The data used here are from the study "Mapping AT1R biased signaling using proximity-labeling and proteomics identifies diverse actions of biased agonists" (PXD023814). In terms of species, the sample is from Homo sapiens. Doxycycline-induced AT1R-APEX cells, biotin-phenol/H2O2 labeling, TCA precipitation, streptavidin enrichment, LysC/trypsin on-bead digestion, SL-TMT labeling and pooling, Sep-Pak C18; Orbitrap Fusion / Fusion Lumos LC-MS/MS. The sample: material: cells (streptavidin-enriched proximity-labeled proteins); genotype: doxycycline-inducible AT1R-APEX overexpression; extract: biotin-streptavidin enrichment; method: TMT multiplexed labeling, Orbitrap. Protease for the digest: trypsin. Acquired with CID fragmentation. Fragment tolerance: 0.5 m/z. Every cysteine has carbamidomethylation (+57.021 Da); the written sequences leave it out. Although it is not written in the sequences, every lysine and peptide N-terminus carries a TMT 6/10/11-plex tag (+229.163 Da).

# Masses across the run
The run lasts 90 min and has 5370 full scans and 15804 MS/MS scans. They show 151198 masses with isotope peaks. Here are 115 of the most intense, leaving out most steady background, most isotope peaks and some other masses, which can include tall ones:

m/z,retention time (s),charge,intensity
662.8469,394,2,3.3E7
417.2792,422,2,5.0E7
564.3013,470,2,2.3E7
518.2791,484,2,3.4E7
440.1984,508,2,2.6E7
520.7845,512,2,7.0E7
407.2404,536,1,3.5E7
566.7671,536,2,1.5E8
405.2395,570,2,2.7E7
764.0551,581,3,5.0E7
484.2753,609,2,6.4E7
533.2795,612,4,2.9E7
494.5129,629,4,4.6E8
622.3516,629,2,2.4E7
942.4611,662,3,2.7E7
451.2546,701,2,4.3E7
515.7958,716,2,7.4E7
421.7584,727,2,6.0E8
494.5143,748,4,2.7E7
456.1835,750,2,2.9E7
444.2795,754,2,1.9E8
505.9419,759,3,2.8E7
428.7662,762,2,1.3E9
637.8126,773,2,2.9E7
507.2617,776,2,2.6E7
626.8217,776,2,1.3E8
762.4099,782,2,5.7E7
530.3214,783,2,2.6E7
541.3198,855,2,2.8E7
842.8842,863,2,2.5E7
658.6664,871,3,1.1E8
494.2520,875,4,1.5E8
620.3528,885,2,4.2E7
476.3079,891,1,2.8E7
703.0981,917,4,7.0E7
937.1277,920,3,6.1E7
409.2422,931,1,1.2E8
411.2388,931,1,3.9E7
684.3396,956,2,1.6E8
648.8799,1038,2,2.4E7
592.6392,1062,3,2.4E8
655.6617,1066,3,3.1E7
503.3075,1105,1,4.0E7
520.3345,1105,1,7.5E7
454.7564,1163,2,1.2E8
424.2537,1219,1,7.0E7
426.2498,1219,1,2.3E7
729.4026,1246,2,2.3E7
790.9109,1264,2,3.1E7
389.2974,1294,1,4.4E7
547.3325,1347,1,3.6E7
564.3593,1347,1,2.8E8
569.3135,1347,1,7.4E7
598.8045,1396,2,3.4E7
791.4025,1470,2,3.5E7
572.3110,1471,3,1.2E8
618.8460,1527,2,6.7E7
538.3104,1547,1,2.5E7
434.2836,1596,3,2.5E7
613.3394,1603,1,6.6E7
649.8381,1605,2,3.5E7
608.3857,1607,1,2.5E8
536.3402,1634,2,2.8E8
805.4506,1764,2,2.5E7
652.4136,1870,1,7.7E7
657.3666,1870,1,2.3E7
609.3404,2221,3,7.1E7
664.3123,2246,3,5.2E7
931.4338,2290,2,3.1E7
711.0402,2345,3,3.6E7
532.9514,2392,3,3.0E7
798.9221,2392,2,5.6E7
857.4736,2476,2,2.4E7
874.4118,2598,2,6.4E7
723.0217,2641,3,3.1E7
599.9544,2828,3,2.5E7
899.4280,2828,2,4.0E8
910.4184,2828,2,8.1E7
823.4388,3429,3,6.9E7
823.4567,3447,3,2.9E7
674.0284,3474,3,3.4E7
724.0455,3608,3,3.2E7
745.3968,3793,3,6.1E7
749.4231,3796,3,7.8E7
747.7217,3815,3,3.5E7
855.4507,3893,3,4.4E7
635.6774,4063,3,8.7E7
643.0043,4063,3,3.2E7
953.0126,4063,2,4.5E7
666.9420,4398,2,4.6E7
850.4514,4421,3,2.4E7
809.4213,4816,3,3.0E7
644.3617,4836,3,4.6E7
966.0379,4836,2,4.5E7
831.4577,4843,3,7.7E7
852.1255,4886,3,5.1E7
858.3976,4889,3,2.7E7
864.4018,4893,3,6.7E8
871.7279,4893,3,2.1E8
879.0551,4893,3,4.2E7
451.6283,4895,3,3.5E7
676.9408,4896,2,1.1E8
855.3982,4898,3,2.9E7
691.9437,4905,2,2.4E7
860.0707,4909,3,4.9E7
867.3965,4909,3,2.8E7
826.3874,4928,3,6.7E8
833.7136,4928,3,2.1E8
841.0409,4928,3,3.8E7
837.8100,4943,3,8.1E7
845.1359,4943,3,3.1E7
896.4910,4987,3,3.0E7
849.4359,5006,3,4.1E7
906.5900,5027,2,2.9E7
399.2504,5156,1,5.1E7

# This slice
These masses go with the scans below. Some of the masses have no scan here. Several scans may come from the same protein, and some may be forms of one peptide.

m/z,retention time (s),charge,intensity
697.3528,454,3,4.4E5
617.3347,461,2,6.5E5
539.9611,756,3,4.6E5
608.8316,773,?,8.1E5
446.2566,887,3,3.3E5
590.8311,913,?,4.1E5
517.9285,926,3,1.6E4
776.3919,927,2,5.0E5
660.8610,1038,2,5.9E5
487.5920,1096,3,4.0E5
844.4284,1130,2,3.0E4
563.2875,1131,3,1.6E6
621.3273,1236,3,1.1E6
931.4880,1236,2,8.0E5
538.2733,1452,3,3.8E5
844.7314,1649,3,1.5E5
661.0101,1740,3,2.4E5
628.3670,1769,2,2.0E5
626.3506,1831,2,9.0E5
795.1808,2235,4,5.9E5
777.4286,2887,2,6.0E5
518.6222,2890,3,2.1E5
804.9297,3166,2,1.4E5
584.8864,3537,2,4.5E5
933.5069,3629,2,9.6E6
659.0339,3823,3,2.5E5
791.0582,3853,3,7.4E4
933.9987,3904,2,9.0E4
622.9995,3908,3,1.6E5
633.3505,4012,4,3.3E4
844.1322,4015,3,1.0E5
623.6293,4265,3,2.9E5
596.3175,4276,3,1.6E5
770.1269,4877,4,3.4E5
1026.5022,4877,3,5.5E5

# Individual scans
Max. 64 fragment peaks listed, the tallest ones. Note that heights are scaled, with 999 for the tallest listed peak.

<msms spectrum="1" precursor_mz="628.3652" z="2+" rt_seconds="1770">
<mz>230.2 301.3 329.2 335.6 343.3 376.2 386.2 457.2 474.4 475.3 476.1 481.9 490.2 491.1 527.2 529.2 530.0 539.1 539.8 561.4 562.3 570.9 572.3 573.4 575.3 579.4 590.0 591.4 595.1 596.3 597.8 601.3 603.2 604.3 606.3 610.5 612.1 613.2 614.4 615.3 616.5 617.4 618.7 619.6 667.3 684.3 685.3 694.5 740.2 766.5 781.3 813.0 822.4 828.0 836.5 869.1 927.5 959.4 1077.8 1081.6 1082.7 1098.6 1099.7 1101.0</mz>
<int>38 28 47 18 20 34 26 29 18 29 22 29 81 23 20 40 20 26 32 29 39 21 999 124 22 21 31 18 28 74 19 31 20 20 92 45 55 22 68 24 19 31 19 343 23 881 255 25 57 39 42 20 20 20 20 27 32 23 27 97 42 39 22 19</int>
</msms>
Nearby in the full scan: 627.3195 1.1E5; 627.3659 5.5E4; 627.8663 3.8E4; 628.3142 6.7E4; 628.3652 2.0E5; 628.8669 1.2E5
Interpretation: VGADPALLDR
P(correct): 60%
From: Nuclear factor NF-kappa-B p100 subunit (NFKB2, Q00653), if the peptide is right
Annotation:
m/z 684.3: y_6
m/z 927.5: y_9
m/z 329.2: b_1
m/z 386.2: b_2
m/z 572.3: b_4
m/z 1081.6: b_9
m/z 781.3: y_7-H2O
m/z 301.3: a_1
m/z 619.6: precursor-H2O 2+
m/z 573.4: b_4 iso1
m/z 685.3: y_6 iso1
m/z 1082.7: b_9 iso1

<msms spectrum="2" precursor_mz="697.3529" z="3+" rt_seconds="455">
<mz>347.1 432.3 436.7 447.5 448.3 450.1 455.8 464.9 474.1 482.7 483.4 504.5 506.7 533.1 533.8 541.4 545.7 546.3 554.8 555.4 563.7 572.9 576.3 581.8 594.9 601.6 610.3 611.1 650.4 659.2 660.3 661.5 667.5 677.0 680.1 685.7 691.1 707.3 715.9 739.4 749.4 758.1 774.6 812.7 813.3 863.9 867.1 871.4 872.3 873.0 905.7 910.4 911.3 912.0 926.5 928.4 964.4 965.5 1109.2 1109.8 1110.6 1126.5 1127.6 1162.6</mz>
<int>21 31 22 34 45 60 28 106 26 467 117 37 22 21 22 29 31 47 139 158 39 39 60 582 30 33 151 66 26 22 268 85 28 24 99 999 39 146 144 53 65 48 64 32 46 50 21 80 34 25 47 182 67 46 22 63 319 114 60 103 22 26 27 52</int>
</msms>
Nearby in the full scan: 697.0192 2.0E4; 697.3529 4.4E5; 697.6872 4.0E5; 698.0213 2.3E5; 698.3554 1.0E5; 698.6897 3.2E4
Interpretation: QTSNPNGPTPQYQTTAR
P(correct): 99%
From: Plakophilin-4 (PKP4, Q99569)
Annotation:
m/z 347.1: y_3
m/z 448.3: y_4
m/z 576.3: y_5
m/z 964.4: y_8
m/z 482.7: y_8 2+
m/z 1162.6: y_10
m/z 581.8: y_10 2+
m/z 610.3: y_11 2+
m/z 715.9: y_13 2+
m/z 546.3: b_3
m/z 660.3: b_4
m/z 871.4: b_6
m/z 928.4: b_7
m/z 464.9: b_7 2+
m/z 1126.5: b_9
m/z 910.4: b_7-H2O
m/z 554.8: b_9-H2O 2+
m/z 707.3: y_13-NH3 2+ or y_13-H2O 2+
m/z 661.5: b_4 iso1
m/z 872.3: b_6 iso1
m/z 911.3: b_7-H2O iso1
m/z 965.5: y_8 iso1

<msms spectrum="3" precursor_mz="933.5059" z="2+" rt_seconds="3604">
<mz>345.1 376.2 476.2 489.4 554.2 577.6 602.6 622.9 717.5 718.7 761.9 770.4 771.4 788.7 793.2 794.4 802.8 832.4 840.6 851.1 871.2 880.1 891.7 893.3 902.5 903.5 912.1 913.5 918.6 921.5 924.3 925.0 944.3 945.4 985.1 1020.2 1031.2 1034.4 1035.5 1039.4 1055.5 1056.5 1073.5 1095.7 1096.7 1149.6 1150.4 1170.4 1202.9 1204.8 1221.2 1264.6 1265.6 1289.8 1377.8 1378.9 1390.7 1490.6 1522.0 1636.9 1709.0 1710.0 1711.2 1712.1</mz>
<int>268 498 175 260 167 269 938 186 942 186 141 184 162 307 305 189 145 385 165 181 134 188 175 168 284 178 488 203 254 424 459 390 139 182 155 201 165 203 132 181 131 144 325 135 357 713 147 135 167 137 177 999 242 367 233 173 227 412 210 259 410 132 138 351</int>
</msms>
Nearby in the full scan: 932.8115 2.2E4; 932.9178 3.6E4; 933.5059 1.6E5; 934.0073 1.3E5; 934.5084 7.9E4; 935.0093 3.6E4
Interpretation: DMTSEQLDDILK
P(correct): 99%
From: Sodium/potassium-transporting ATPase subunit alpha-1 (ATP1A1, P05023)
Annotation:
m/z 376.2: y_1
m/z 489.4: y_2
m/z 602.6: y_3
m/z 717.5: y_4
m/z 832.4: y_5
m/z 945.4: y_6
m/z 1073.5: y_7
m/z 1202.9: y_8
m/z 1289.8: y_9
m/z 1390.7: y_10
m/z 1522.0: y_11
m/z 345.1: b_1
m/z 476.2: b_2
m/z 793.2: b_5
m/z 921.5: b_6
m/z 1034.4: b_7
m/z 1149.6: b_8
m/z 1264.6: b_9
m/z 1377.8: b_10
m/z 1490.6: b_11
m/z 924.3: precursor-H2O 2+
m/z 794.4: b_5 iso1
m/z 1035.5: b_7 iso1
m/z 1265.6: b_9 iso1
m/z 1378.9: b_10 iso1

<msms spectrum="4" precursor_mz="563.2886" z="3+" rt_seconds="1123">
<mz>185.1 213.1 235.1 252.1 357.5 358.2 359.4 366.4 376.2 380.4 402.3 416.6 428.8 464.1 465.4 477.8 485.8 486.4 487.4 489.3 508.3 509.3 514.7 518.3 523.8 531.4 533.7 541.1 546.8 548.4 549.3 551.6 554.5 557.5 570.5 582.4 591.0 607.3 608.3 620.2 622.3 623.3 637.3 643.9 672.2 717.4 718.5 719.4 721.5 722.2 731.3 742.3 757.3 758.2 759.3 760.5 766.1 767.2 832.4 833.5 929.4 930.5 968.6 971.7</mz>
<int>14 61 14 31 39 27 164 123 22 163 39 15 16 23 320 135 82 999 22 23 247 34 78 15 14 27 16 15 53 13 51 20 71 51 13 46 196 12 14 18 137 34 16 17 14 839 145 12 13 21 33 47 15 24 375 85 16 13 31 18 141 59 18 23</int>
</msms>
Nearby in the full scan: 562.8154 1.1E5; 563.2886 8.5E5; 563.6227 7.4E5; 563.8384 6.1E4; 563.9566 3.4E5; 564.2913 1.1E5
Interpretation: YDNHPDPAFGVAR
P(correct): 99%
From: E3 ubiquitin-protein ligase TRIM9 (TRIM9, Q9C026) (or a close relative)
Annotation:
m/z 402.3: y_4
m/z 549.3: y_5
m/z 717.4: y_7
m/z 359.4: y_7 2+
m/z 832.4: y_8
m/z 929.4: y_9
m/z 465.4: y_9 2+
m/z 591.0: y_11 2+
m/z 508.3: b_2
m/z 622.3: b_3
m/z 759.3: b_4
m/z 380.4: b_4 2+
m/z 486.4: b_6 2+
m/z 742.3: b_4-NH3
m/z 509.3: b_2 iso1
m/z 623.3: b_3 iso1
m/z 718.5: y_7 iso1
m/z 760.5: b_4 iso1
m/z 833.5: y_8 iso1
m/z 930.5: y_9 iso1

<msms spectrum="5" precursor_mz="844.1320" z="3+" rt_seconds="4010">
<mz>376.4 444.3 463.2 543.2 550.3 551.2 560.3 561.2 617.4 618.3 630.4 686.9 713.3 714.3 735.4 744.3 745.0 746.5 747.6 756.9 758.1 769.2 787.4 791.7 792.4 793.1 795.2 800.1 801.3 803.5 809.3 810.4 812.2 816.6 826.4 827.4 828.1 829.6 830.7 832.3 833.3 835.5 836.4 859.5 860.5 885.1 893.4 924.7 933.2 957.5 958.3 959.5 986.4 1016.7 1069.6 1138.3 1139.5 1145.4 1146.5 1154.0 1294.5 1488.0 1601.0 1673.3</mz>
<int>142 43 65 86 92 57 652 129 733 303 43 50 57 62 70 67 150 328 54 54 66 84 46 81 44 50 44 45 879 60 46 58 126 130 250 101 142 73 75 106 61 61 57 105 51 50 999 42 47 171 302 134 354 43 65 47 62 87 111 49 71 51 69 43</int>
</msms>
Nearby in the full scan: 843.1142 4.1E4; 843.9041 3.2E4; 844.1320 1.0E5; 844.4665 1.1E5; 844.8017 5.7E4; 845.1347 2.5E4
Interpretation: TIVTEDAGEGGLDLAIEGPSK
P(correct): 99%
From: Filamin-B (FLNB, O75369)
Annotation:
m/z 376.4: y_1
m/z 463.2: y_2
m/z 560.3: y_3
m/z 617.4: y_4
m/z 746.5: y_5
m/z 859.5: y_6
m/z 758.1: y_13 2+
m/z 444.3: b_2
m/z 1016.7: b_8
m/z 1145.4: b_9
m/z 630.4: b_11 2+
m/z 686.9: b_12 2+
m/z 744.3: b_13 2+
m/z 801.3: b_14 2+
m/z 893.4: b_16 2+
m/z 957.5: b_17 2+
m/z 986.4: b_18 2+
m/z 735.4: b_13-H2O 2+
m/z 543.2: b_3 or y_3-NH3
m/z 561.2: y_3 iso1
m/z 618.3: y_4 iso1
m/z 747.6: y_5 iso1

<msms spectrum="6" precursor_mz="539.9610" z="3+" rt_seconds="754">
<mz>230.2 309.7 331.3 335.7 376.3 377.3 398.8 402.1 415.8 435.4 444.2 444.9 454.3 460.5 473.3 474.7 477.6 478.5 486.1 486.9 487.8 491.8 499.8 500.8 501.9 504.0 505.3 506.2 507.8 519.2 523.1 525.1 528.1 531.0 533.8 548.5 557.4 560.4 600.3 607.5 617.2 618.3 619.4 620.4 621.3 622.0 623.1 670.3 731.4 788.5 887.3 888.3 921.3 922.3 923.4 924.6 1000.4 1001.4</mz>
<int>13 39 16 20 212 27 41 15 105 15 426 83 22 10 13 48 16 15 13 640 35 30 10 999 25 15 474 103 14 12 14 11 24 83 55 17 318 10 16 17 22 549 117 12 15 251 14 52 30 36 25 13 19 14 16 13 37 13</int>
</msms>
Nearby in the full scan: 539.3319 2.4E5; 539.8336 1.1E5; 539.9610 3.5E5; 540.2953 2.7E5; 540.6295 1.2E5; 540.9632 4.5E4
Interpretation: SHSECGIIEK
P(correct): 99%
From: Probable ATP-dependent RNA helicase DDX20 (DDX20, Q9UHI6)
Annotation:
m/z 376.3: y_1
m/z 505.3: y_2
m/z 618.3: y_3
m/z 309.7: y_3 2+
m/z 731.4: y_4
m/z 788.5: y_5
m/z 474.7: y_6 2+
m/z 454.3: b_2
m/z 670.3: b_4
m/z 415.8: b_5 2+
m/z 887.3: b_6
m/z 444.2: b_6 2+
m/z 1000.4: b_7
m/z 500.8: b_7 2+
m/z 557.4: b_8 2+
m/z 622.0: b_9 2+
m/z 531.0: y_7-NH3 2+
m/z 491.8: b_7-H2O 2+
m/z 377.3: y_1 iso1
m/z 506.2: y_2 iso1
m/z 619.4: y_3 iso1
m/z 888.3: b_6 iso1
m/z 1001.4: b_7 iso1

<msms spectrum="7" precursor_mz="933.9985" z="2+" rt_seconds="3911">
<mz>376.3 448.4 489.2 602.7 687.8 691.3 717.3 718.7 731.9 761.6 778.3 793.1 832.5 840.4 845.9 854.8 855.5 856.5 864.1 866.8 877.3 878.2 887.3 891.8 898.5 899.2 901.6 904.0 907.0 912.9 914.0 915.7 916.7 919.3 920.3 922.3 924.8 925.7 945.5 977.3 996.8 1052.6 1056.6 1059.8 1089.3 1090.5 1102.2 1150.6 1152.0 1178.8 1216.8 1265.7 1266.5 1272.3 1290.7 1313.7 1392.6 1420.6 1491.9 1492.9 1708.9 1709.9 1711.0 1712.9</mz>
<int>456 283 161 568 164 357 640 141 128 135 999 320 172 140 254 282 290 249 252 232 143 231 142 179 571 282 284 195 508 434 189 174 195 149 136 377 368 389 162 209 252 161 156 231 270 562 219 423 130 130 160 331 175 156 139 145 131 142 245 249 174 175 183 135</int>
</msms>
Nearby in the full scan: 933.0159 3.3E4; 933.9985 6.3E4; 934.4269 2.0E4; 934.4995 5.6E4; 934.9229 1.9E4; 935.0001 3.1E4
Compared with scan 3, this peptide measures about 0.99 Da heavier. The peaks in common include that scan's y_1, y_2, y_4, y_5 and y_6.
Interpretation: DMTSEQ[Deamidated]LDDILK
P(correct): 98%
From: Sodium/potassium-transporting ATPase subunit alpha-1 (ATP1A1, P05023)
Annotation:
m/z 376.3: y_1
m/z 489.2: y_2
m/z 717.3: y_4
m/z 832.5: y_5
m/z 945.5: y_6
m/z 1290.7: y_9
m/z 922.3: b_6
m/z 1150.6: b_8
m/z 1265.7: b_9
m/z 1491.9: b_11
m/z 1056.6: y_7-H2O
m/z 448.4: a_2
m/z 602.7: y_8 2+ or y_3
m/z 924.8: precursor-H2O 2+
m/z 1266.5: b_9 iso1
m/z 1492.9: b_11 iso1

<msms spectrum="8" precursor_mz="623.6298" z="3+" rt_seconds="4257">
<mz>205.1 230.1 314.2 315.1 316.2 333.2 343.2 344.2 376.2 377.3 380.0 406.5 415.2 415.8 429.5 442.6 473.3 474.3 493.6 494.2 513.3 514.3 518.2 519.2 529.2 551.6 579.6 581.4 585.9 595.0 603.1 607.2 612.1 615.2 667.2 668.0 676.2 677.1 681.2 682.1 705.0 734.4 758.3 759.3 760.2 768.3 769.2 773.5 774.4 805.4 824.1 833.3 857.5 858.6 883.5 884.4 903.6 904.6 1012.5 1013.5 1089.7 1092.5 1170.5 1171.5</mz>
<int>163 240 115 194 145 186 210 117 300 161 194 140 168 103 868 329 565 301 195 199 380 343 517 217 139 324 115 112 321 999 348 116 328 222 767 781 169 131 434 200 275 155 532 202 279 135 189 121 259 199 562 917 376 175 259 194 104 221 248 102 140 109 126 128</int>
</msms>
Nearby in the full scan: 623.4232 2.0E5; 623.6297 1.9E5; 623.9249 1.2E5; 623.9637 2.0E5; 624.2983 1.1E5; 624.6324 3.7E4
Interpretation: WINDVEDSYGQQW
P(correct): 99%
From: Sodium/potassium-transporting ATPase subunit alpha-1 (ATP1A1, P05023)
Annotation:
m/z 205.1: y_1
m/z 333.2: y_2
m/z 518.2: y_4
m/z 681.2: y_5
m/z 768.3: y_6
m/z 883.5: y_7
m/z 1012.5: y_8
m/z 529.2: b_2
m/z 758.3: b_4
m/z 857.5: b_5
m/z 494.2: b_6 2+
m/z 551.6: b_7 2+
m/z 595.0: b_8 2+
m/z 676.2: b_9 2+
m/z 705.0: b_10 2+
m/z 769.2: b_11 2+
m/z 833.3: b_12 2+
m/z 315.1: y_2-H2O
m/z 1170.5: b_8-H2O
m/z 585.9: b_8-H2O 2+
m/z 824.1: b_12-H2O 2+
m/z 519.2: y_4 iso1
m/z 682.1: y_5 iso1
m/z 759.3: b_4 iso1
m/z 858.6: b_5 iso1
m/z 1013.5: y_8 iso1

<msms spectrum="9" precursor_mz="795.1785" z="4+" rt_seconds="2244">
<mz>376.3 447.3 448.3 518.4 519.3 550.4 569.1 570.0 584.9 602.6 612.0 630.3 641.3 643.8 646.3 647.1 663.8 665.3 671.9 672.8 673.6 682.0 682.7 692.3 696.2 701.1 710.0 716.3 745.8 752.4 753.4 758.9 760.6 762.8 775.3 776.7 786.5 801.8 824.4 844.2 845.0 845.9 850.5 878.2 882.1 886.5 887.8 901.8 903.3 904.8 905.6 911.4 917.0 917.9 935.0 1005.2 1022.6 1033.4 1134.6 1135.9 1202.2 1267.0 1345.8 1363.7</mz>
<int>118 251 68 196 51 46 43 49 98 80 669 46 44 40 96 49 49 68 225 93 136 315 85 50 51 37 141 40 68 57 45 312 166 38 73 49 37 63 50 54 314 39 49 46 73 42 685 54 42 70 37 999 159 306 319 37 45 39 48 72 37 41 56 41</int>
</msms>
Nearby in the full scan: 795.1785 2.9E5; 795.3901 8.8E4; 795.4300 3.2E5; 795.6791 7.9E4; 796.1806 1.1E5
Interpretation: VTRPQELDLTHQGQ[Deamidated]PITEEEQAAK
P(correct): 45%
Lower-ranked matches: VTRPQELDLTHQGQPITEEEQAAK picked at isotope +1 (15%); VTRPQELDLTHQ[Deamidated]GQPITEEEQAAK (10%)
From: Ras-associated and pleckstrin homology domains-containing protein 1 (RAPH1, Q70E73), if the peptide is right
Annotation (top candidate):
m/z 376.3: y_1
m/z 447.3: y_2
m/z 518.4: y_3
m/z 646.3: y_4
m/z 1033.4: y_7
m/z 1134.6: y_8
m/z 917.0: y_22 3+
m/z 584.9: b_8 2+
m/z 760.6: b_11 2+
m/z 824.4: b_12 2+
m/z 917.9: b_14 2+
m/z 612.0: b_14 3+
m/z 1022.6: b_16 2+
m/z 682.0: b_16 3+
m/z 758.9: b_18 3+
m/z 1202.2: b_19 2+
m/z 845.0: b_20 3+
m/z 887.8: b_21 3+
m/z 911.4: b_22 3+
m/z 935.0: b_23 3+
m/z 886.5: y_6-H2O
m/z 710.0: b_17-H2O 3+ or b_17-NH3 3+
m/z 448.3: y_2 iso1
m/z 519.3: y_3 iso1

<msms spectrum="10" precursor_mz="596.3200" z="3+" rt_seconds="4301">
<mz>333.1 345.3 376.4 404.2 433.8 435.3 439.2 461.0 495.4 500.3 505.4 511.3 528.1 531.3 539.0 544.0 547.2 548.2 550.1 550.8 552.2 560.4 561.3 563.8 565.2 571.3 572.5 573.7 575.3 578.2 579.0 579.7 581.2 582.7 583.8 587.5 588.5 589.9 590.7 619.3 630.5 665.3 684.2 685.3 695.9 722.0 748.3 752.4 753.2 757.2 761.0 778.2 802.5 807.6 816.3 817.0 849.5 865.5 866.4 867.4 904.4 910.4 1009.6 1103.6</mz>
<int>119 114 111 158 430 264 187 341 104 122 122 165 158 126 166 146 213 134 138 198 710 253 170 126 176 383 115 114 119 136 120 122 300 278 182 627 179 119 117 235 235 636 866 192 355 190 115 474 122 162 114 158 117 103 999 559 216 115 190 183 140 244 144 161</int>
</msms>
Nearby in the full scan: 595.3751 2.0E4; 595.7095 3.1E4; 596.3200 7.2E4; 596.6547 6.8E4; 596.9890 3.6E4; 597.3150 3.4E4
Interpretation: DPELPEVIHMLQH
P(correct): 99%
From: Plakophilin-4 (PKP4, Q99569)
Annotation:
m/z 528.1: y_4
m/z 665.3: y_5
m/z 778.2: y_6
m/z 439.2: y_7 2+
m/z 1103.6: y_9
m/z 552.2: y_9 2+
m/z 722.0: y_12 2+
m/z 345.3: b_1
m/z 571.3: b_3
m/z 684.2: b_4
m/z 910.4: b_6
m/z 1009.6: b_7
m/z 505.4: b_7 2+
m/z 630.5: b_9 2+
m/z 695.9: b_10 2+
m/z 752.4: b_11 2+
m/z 816.3: b_12 2+
m/z 685.3: b_4 iso1

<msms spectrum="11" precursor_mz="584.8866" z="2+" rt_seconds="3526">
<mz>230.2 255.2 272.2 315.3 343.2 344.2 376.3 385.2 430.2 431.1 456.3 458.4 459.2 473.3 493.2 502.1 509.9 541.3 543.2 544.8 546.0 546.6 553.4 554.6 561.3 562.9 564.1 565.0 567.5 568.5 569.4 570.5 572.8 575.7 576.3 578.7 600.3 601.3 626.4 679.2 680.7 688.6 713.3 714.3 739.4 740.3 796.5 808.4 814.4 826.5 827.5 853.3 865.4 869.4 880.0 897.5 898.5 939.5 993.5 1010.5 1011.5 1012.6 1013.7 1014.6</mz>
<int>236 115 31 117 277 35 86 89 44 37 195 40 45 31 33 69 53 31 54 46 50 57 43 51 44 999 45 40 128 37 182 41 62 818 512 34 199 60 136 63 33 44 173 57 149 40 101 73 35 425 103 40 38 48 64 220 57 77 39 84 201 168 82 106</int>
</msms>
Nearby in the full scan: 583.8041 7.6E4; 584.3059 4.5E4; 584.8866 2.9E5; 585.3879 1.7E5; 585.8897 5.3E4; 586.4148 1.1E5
Interpretation: ILLGLGTPR
P(correct): 99%
From: Tuberin (TSC2, P49815)
Annotation:
m/z 430.2: y_4
m/z 543.2: y_5
m/z 600.3: y_6
m/z 713.3: y_7
m/z 826.5: y_8
m/z 343.2: b_1
m/z 456.3: b_2
m/z 569.4: b_3
m/z 626.4: b_4
m/z 739.4: b_5
m/z 796.5: b_6
m/z 897.5: b_7
m/z 808.4: y_8-H2O
m/z 315.3: a_1
m/z 541.3: a_3
m/z 575.7: precursor-H2O 2+
m/z 570.5: b_3 iso1
m/z 601.3: y_6 iso1
m/z 714.3: y_7 iso1
m/z 740.3: b_5 iso1
m/z 827.5: y_8 iso1
m/z 898.5: b_7 iso1

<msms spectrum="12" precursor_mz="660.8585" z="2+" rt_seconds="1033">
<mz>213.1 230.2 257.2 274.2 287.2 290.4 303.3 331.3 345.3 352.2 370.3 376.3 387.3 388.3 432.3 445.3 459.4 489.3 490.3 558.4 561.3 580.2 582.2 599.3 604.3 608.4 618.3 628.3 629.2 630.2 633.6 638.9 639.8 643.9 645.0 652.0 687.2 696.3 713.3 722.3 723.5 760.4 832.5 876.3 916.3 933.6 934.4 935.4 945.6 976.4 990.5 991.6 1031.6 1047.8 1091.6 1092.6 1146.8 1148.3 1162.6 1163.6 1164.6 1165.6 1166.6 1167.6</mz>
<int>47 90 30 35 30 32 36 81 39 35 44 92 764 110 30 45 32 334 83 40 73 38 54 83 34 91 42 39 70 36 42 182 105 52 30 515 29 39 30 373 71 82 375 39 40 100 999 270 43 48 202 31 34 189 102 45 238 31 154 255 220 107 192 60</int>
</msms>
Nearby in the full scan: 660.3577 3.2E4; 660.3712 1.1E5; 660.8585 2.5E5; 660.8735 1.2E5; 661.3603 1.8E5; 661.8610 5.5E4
Interpretation: TGGYNPDLVR
P(correct): 99%
From: Filamin-B (FLNB, O75369)
Annotation:
m/z 274.2: y_2
m/z 387.3: y_3
m/z 599.3: y_5
m/z 713.3: y_6
m/z 933.6: y_8
m/z 990.5: y_9
m/z 331.3: b_1
m/z 445.3: b_3
m/z 608.4: b_4
m/z 722.3: b_5
m/z 934.4: b_7
m/z 1047.8: b_8
m/z 1146.8: b_9
m/z 257.2: y_2-NH3
m/z 696.3: y_6-NH3
m/z 303.3: a_1
m/z 580.2: a_4
m/z 652.0: precursor-H2O 2+
m/z 723.5: b_5 iso1
m/z 935.4: b_7 iso1
m/z 991.6: y_9 iso1

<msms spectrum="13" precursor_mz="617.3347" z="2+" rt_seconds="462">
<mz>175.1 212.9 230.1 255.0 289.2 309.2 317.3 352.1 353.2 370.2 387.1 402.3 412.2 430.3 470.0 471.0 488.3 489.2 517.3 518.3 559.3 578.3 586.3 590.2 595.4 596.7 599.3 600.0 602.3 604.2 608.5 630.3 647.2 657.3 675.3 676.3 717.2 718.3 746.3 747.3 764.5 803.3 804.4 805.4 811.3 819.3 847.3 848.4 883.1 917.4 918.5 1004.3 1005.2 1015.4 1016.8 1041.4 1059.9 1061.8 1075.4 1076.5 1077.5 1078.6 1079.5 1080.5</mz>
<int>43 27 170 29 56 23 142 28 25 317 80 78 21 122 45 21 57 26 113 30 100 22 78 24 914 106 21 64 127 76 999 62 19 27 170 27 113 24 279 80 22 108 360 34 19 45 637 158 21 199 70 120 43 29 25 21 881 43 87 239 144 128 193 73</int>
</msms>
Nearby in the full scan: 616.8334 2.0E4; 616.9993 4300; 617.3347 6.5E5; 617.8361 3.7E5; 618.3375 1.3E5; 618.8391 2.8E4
Interpretation: SISSAATPDR
P(correct): 99%
From: MAP/microtubule affinity-regulating kinase 3 (MARK3, P27448)
Annotation:
m/z 175.1: y_1
m/z 387.1: y_3
m/z 488.3: y_4
m/z 559.3: y_5
m/z 630.3: y_6
m/z 717.2: y_7
m/z 804.4: y_8
m/z 917.4: y_9
m/z 317.3: b_1
m/z 430.3: b_2
m/z 517.3: b_3
m/z 604.2: b_4
m/z 675.3: b_5
m/z 746.3: b_6
m/z 847.3: b_7
m/z 370.2: y_3-NH3
m/z 412.2: b_2-H2O
m/z 586.3: b_4-H2O
m/z 657.3: b_5-H2O
m/z 1041.4: b_9-H2O
m/z 289.2: a_1
m/z 402.3: a_2
m/z 608.5: precursor-H2O 2+
m/z 518.3: b_3 iso1
m/z 676.3: b_5 iso1
m/z 718.3: y_7 iso1
m/z 747.3: b_6 iso1
m/z 805.4: y_8 iso1
m/z 848.4: b_7 iso1
m/z 918.5: y_9 iso1

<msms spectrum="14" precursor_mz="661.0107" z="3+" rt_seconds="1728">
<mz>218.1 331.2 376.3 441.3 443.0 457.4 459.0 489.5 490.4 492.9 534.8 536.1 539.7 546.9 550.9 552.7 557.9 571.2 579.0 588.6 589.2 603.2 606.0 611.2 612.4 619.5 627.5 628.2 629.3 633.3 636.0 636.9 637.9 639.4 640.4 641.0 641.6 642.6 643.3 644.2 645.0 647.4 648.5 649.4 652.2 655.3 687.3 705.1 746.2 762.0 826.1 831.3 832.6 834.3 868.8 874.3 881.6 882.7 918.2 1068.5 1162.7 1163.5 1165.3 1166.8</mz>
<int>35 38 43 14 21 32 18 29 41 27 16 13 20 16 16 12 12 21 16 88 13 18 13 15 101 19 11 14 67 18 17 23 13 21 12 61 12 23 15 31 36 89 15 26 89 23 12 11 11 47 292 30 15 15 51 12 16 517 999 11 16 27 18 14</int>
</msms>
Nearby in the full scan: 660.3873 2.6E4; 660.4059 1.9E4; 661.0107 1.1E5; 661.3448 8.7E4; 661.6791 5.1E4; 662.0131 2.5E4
Interpretation: QQVDNVAQCHIQLAQ
P(correct): 99%
From: Proline-serine-threonine phosphatase-interacting protein 2 (PSTPIP2, Q9H939)
Annotation:
m/z 218.1: y_2
m/z 331.2: y_3
m/z 492.9: b_7 2+
m/z 636.9: b_9 2+
m/z 762.0: b_11 2+
m/z 826.1: b_12 2+
m/z 882.7: b_13 2+
m/z 918.2: b_14 2+
m/z 655.3: precursor-H2O 3+

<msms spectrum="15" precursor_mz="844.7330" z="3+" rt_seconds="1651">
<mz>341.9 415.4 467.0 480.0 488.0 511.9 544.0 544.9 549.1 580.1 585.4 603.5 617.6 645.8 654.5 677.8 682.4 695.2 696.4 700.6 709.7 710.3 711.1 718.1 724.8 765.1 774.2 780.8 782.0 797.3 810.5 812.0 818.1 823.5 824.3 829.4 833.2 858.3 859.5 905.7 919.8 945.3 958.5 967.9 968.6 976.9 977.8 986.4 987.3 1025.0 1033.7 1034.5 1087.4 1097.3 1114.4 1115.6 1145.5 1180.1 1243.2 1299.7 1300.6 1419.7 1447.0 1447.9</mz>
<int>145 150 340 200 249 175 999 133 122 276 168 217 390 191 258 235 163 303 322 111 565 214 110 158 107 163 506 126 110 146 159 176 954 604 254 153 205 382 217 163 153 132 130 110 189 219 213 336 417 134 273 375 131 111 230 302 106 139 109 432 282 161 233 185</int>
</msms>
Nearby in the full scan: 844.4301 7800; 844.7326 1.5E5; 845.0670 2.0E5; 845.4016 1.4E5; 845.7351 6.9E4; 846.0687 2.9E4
Interpretation: TVHDM[Oxidation]EQFGQQQYDIYER
P(correct): 99%
From: Plakophilin-4 (PKP4, Q99569)
Annotation:
m/z 467.0: y_3
m/z 580.1: y_4
m/z 695.2: y_5
m/z 858.3: y_6
m/z 986.4: y_7
m/z 1114.4: y_8
m/z 1299.7: y_10
m/z 682.4: b_4
m/z 341.9: b_4 2+
m/z 829.4: b_5
m/z 415.4: b_5 2+
m/z 958.5: b_6
m/z 544.0: b_7 2+
m/z 617.6: b_8 2+
m/z 645.8: b_9 2+
m/z 709.7: b_10 2+
m/z 774.2: b_11 2+
m/z 919.8: b_13 2+
m/z 976.9: b_14 2+
m/z 1033.7: b_15 2+
m/z 967.9: b_14-H2O 2+
m/z 859.5: y_6 iso1
m/z 1300.6: y_10 iso1

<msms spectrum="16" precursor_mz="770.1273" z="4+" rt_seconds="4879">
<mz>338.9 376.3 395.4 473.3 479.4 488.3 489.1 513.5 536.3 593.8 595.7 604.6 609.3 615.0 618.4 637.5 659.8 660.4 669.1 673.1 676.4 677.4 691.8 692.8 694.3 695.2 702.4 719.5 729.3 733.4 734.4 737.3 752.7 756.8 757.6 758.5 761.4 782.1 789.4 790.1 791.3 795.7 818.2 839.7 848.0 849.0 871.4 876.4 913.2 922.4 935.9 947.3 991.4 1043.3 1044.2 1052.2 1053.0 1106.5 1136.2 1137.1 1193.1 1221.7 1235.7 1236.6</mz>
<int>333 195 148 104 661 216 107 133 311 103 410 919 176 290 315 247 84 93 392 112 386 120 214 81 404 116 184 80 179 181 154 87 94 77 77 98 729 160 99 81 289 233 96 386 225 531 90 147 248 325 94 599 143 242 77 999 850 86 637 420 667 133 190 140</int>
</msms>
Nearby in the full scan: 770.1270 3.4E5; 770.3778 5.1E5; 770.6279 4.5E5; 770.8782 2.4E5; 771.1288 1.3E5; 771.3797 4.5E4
Interpretation: VLATDFDDEFDDEEPLPAIGTCK with a sodium ion in place of a proton (+21.982 Da); the site is not settled
P(correct): 90%
From: Formin-binding protein 1 (FNBP1, Q96RU3)
Annotation:
m/z 376.3: y_1
m/z 536.3: y_2
m/z 637.5: y_3
m/z 694.3: y_4
m/z 488.3: y_7 2+
m/z 669.1: y_10 2+
m/z 733.4: y_11 2+
m/z 791.3: y_12 2+
m/z 922.4: y_14 2+
m/z 513.5: b_3
m/z 729.3: b_5
m/z 876.4: b_6
m/z 991.4: b_7
m/z 1106.5: b_8
m/z 1235.7: b_9
m/z 871.4: b_13 2+
m/z 947.3: b_14 2+
m/z 1052.2: b_16 2+
m/z 1136.2: b_18 2+
m/z 789.4: y_5-H2O
m/z 695.2: y_4 iso1
m/z 1236.6: b_9 iso1

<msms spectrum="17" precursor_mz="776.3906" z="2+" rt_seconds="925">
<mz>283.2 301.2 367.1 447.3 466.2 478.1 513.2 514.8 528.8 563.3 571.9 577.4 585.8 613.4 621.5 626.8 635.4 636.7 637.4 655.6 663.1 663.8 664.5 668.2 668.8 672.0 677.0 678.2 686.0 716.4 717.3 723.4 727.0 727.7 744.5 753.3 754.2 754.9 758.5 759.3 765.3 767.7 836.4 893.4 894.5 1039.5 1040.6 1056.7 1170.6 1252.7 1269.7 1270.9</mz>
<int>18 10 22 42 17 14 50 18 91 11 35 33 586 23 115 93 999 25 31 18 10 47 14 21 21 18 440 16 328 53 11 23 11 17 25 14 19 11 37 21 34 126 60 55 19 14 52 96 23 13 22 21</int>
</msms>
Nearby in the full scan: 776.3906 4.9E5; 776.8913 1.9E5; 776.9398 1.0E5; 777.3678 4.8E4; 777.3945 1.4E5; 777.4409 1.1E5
Interpretation: HVGNQQYNVTY
P(correct): 99%
From: Filamin-B (FLNB, O75369)
Annotation:
m/z 283.2: y_2
m/z 367.1: b_1
m/z 637.4: b_4
m/z 765.3: b_5
m/z 893.4: b_6
m/z 447.3: b_6 2+
m/z 1056.7: b_7
m/z 528.8: b_7 2+
m/z 1170.6: b_8
m/z 585.8: b_8 2+
m/z 1269.7: b_9
m/z 635.4: b_9 2+
m/z 686.0: b_10 2+
m/z 677.0: b_10-H2O 2+
m/z 626.8: b_9-NH3 2+ or b_9-H2O 2+
m/z 767.7: precursor-H2O 2+
m/z 894.5: b_6 iso1

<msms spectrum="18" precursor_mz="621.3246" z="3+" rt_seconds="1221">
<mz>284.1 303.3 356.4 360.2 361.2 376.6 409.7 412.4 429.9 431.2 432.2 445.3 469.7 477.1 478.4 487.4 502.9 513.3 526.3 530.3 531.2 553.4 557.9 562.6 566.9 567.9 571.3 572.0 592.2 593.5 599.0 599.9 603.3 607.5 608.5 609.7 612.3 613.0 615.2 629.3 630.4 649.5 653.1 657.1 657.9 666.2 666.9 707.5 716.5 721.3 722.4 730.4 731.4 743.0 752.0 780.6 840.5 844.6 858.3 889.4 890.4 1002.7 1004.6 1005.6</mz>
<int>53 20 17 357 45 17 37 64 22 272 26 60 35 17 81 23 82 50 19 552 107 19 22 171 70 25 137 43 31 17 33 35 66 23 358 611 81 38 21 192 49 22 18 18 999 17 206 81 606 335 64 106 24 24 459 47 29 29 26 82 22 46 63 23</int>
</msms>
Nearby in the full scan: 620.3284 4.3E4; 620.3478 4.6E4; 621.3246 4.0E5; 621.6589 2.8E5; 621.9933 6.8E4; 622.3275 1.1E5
Interpretation: FSQEPADQTVVAGQR
P(correct): 99%
From: Kin of IRRE-like protein 1 (KIRREL1, Q96J84)
Annotation:
m/z 360.2: y_3
m/z 431.2: y_4
m/z 530.3: y_5
m/z 629.3: y_6
m/z 730.4: y_7
m/z 429.9: y_8 2+
m/z 487.4: y_9 2+
m/z 571.3: y_11 2+
m/z 592.2: b_3
m/z 721.3: b_4
m/z 889.4: b_6
m/z 1004.6: b_7
m/z 502.9: b_7 2+
m/z 566.9: b_8 2+
m/z 666.9: b_10 2+
m/z 716.5: b_11 2+
m/z 752.0: b_12 2+
m/z 780.6: b_13 2+
m/z 844.6: b_14 2+
m/z 513.3: y_5-NH3
m/z 612.3: y_6-NH3
m/z 840.5: y_8-H2O
m/z 478.4: y_9-H2O 2+
m/z 608.5: b_9-H2O 2+
m/z 657.9: b_10-H2O 2+
m/z 707.5: b_11-H2O 2+
m/z 361.2: y_3 iso1
m/z 432.2: y_4 iso1
m/z 531.2: y_5 iso1
m/z 630.4: y_6 iso1
m/z 722.4: b_4 iso1
m/z 731.4: y_7 iso1
m/z 890.4: b_6 iso1
m/z 1005.6: b_7 iso1

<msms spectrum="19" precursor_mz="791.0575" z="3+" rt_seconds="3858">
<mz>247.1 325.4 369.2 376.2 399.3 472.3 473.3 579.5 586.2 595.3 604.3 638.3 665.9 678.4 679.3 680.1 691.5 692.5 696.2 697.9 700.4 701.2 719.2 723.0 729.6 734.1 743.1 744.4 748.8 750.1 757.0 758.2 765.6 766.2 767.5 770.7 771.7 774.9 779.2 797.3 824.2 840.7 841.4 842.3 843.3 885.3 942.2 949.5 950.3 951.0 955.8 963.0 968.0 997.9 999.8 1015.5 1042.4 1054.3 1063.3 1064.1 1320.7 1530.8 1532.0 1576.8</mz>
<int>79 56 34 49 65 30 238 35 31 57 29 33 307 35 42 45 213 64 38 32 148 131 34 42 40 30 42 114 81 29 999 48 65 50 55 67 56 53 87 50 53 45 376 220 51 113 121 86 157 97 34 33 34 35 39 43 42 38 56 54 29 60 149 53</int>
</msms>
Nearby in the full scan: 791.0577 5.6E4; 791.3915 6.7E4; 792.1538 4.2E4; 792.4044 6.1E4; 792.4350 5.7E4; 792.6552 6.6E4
Interpretation: DCPVSNINNSSIPSALPEPM
P(correct): 90%
From: BMP-2-inducible protein kinase (BMP2K, Q9NSY1)
Annotation:
m/z 247.1: y_2
m/z 376.2: y_3
m/z 473.3: y_4
m/z 586.2: y_5
m/z 744.4: y_7
m/z 841.4: y_8
m/z 1015.5: b_7
m/z 665.9: b_10 2+
m/z 1530.8: b_12
m/z 950.3: b_16 2+
m/z 700.4: b_11-H2O 2+
m/z 757.0: b_12-H2O 2+
m/z 842.3: y_8 iso1

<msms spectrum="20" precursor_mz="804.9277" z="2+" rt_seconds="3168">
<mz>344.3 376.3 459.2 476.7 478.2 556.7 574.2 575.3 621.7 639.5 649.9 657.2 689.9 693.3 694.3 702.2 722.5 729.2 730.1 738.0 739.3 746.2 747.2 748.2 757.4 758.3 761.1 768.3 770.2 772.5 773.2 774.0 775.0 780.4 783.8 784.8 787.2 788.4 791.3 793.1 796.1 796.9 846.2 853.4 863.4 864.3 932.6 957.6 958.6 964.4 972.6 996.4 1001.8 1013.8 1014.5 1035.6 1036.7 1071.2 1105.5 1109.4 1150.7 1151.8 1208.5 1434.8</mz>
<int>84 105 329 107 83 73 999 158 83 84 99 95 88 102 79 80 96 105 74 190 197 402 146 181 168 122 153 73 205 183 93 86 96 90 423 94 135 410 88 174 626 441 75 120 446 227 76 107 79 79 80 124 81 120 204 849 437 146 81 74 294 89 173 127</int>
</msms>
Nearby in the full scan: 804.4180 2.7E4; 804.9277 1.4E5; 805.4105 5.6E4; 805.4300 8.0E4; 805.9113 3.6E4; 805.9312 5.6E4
Interpretation: NDN[Deamidated]GDSYLVLIR
P(correct): 99%
From: Tyrosine-protein phosphatase non-receptor type 3 (PTPN3, P26045)
Annotation:
m/z 863.4: y_7
m/z 1035.6: y_9
m/z 1150.7: y_10
m/z 344.3: b_1
m/z 459.2: b_2
m/z 574.2: b_3
m/z 746.2: b_5
m/z 996.4: b_7
m/z 1109.4: b_8
m/z 1208.5: b_9
m/z 1434.8: b_11
m/z 729.2: b_5-NH3
m/z 796.1: precursor-H2O 2+
m/z 575.3: b_3 iso1
m/z 747.2: b_5 iso1
m/z 864.3: y_7 iso1
m/z 1036.7: y_9 iso1
m/z 1151.8: y_10 iso1

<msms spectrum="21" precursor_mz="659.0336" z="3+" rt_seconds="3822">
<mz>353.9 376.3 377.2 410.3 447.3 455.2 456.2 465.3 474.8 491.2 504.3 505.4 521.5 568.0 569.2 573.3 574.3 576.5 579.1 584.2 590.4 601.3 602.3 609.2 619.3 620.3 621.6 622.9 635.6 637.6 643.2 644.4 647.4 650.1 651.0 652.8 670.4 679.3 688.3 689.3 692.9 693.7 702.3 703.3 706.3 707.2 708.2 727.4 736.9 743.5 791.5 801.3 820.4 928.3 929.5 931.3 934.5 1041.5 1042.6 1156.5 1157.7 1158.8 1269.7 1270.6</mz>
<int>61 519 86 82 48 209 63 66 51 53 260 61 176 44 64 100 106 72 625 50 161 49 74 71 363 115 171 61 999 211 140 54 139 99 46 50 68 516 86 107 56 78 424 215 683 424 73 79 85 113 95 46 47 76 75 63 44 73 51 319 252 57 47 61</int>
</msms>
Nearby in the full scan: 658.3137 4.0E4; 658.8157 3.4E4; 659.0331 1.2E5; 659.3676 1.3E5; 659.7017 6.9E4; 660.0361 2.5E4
Interpretation: PFVEPELDISDQK
P(correct): 99%
From: MAP/microtubule affinity-regulating kinase 3 (MARK3, P27448)
Annotation:
m/z 376.3: y_1
m/z 504.3: y_2
m/z 619.3: y_3
m/z 706.3: y_4
m/z 410.3: y_5 2+
m/z 934.5: y_6
m/z 637.6: y_9 2+
m/z 573.3: b_3
m/z 1041.5: b_7
m/z 521.5: b_7 2+
m/z 1156.5: b_8
m/z 579.1: b_8 2+
m/z 1269.7: b_9
m/z 635.6: b_9 2+
m/z 679.3: b_10 2+
m/z 601.3: y_3-H2O
m/z 602.3: y_3-NH3
m/z 688.3: y_4-H2O
m/z 689.3: y_4-NH3
m/z 692.9: y_10-H2O 2+
m/z 727.4: b_11-H2O 2+
m/z 791.5: b_12-H2O 2+
m/z 702.3: b_4 or y_10 2+
m/z 377.2: y_1 iso1
m/z 505.4: y_2 iso1
m/z 620.3: y_3 iso1
m/z 1042.6: b_7 iso1

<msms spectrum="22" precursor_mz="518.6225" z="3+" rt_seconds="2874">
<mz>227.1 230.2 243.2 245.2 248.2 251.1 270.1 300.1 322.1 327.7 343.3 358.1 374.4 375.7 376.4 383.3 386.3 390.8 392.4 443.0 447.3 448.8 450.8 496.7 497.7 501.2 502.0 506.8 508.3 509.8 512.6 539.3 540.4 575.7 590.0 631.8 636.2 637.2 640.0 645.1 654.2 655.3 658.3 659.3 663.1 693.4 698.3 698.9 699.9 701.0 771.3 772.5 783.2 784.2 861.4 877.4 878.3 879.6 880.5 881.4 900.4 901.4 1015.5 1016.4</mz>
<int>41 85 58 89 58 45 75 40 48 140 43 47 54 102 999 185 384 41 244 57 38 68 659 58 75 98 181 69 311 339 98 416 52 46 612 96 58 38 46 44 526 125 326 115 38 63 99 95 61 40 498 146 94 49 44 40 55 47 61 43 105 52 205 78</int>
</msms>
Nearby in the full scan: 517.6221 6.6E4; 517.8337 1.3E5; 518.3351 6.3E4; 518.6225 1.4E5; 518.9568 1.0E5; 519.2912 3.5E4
Interpretation: LDEALEDYK
P(correct): 99%
From: Tetratricopeptide repeat protein 1 (TTC1, Q99614)
Annotation:
m/z 539.3: y_2
m/z 270.1: y_2 2+
m/z 654.2: y_3
m/z 327.7: y_3 2+
m/z 783.2: y_4
m/z 392.4: y_4 2+
m/z 448.8: y_5 2+
m/z 658.3: b_4
m/z 771.3: b_5
m/z 386.3: b_5 2+
m/z 900.4: b_6
m/z 450.8: b_6 2+
m/z 1015.5: b_7
m/z 508.3: b_7 2+
m/z 590.0: b_8 2+
m/z 636.2: y_3-H2O
m/z 383.3: y_4-H2O 2+
m/z 512.6: precursor-H2O 3+
m/z 540.4: y_2 iso1
m/z 655.3: y_3 iso1
m/z 659.3: b_4 iso1
m/z 772.5: b_5 iso1
m/z 784.2: y_4 iso1
m/z 901.4: b_6 iso1
m/z 1016.4: b_7 iso1

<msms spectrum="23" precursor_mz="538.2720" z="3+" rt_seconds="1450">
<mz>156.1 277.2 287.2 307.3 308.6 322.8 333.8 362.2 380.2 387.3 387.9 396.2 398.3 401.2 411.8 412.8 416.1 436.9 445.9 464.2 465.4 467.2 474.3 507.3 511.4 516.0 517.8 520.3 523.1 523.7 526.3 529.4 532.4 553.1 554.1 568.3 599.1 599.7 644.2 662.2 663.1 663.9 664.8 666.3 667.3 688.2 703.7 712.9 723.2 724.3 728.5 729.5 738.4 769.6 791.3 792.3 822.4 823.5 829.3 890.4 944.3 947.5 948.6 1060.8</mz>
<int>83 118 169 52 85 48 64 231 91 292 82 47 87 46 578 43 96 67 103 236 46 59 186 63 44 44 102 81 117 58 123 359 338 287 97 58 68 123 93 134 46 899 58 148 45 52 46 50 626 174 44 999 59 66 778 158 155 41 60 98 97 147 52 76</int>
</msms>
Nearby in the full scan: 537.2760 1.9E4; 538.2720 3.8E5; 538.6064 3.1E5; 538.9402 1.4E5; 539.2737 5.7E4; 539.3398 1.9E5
Interpretation: YAPTEVGLHEMH
P(correct): 99%
From: Filamin-B (FLNB, O75369)
Annotation:
m/z 156.1: y_1
m/z 287.2: y_2
m/z 416.1: y_3
m/z 553.1: y_4
m/z 277.2: y_4 2+
m/z 666.3: y_5
m/z 333.8: y_5 2+
m/z 723.2: y_6
m/z 362.2: y_6 2+
m/z 822.4: y_7
m/z 411.8: y_7 2+
m/z 464.2: b_2
m/z 662.2: b_4
m/z 791.3: b_5
m/z 890.4: b_6
m/z 445.9: b_6 2+
m/z 947.5: b_7
m/z 474.3: b_7 2+
m/z 599.7: b_9 2+
m/z 663.9: b_10 2+
m/z 729.5: b_11 2+
m/z 467.2: y_8-H2O 2+
m/z 517.8: y_9-H2O 2+
m/z 644.2: b_4-H2O
m/z 532.4: precursor-H2O 3+
m/z 554.1: y_4 iso1
m/z 663.1: b_4 iso1
m/z 667.3: y_5 iso1
m/z 724.3: y_6 iso1
m/z 792.3: b_5 iso1
m/z 823.5: y_7 iso1
m/z 948.6: b_7 iso1

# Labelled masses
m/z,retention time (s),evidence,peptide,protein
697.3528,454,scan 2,QTSNPNGPTPQYQTTAR,PKP4
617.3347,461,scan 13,SISSAATPDR,MARK3
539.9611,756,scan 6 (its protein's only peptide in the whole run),SHSECGIIEK,DDX20 (rests on one peptide)
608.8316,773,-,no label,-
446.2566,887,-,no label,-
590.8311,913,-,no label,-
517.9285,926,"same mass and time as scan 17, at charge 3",HVGNQQYNVTY,FLNB
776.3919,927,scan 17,HVGNQQYNVTY,FLNB
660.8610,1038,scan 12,TGGYNPDLVR,FLNB
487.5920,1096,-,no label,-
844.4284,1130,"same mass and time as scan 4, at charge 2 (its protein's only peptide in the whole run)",YDNHPDPAFGVAR,TRIM9 (or a close relative) (rests on one peptide)
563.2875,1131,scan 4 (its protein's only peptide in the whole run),YDNHPDPAFGVAR,TRIM9 (or a close relative) (rests on one peptide)
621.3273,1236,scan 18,FSQEPADQTVVAGQR,KIRREL1
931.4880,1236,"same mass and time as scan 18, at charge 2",FSQEPADQTVVAGQR,KIRREL1
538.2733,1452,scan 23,YAPTEVGLHEMH,FLNB
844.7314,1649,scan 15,TVHDM[Oxidation]EQFGQQQYDIYER,PKP4
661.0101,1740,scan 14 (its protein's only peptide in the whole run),QQVDNVAQCHIQLAQ,PSTPIP2 (rests on one peptide)
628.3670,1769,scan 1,VGADPALLDR (uncertain),"NFKB2, if the peptide is right"
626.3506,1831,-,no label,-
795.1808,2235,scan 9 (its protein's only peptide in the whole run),VTRPQELDLTHQGQ[Deamidated]PITEEEQAAK (only a guess),"RAPH1, if the peptide is right (rests on one peptide)"
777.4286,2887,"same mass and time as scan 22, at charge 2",LDEALEDYK,TTC1
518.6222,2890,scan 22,LDEALEDYK,TTC1
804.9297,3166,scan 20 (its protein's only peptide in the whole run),NDN[Deamidated]GDSYLVLIR,PTPN3 (rests on one peptide)
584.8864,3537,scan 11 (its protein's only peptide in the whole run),ILLGLGTPR,TSC2 (rests on one peptide)
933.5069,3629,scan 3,DMTSEQLDDILK,ATP1A1
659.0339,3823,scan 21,PFVEPELDISDQK,MARK3
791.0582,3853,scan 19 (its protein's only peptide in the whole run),DCPVSNINNSSIPSALPEPM,BMP2K (rests on one peptide)
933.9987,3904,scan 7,DMTSEQ[Deamidated]LDDILK,ATP1A1
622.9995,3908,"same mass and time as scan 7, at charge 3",DMTSEQ[Deamidated]LDDILK,ATP1A1
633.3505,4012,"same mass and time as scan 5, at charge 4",TIVTEDAGEGGLDLAIEGPSK,FLNB
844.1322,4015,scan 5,TIVTEDAGEGGLDLAIEGPSK,FLNB
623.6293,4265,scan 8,WINDVEDSYGQQW,ATP1A1
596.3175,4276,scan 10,DPELPEVIHMLQH,PKP4
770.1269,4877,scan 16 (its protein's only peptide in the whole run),VLATDFDDEFDDEEPLPAIGTCK with a sodium ion in place of a proton (+21.982 Da) (unlocalised),FNBP1 (rests on one peptide)
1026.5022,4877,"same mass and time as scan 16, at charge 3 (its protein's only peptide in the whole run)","VLATDFDDEFDDEEPLPAIGTCK, carrying a sodium ion in place of a proton (+21.982 Da) at an undetermined site",FNBP1 (rests on one peptide)

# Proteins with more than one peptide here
- Scans 2, 10 and 15: 3 peptides of Plakophilin-4 (PKP4, Q99569). These scans cover residues 295-311, 357-374 and 527-539 of its 1192 residues.
- Scans 3, 7 and 8: 2 peptides of Sodium/potassium-transporting ATPase subunit alpha-1 (ATP1A1, P05023). These scans cover residues 672-683 and 894-906 of its 1023 residues.
- Scans 5, 12, 17 and 23: 4 peptides of Filamin-B (FLNB, O75369). These scans cover residues 640-649, 1788-1799, 1843-1863 and 2563-2573 of its 2602 residues.
- Scans 13 and 21: 2 peptides of MAP/microtubule affinity-regulating kinase 3 (MARK3, P27448). These scans cover residues 318-330 and 543-552 of its 753 residues.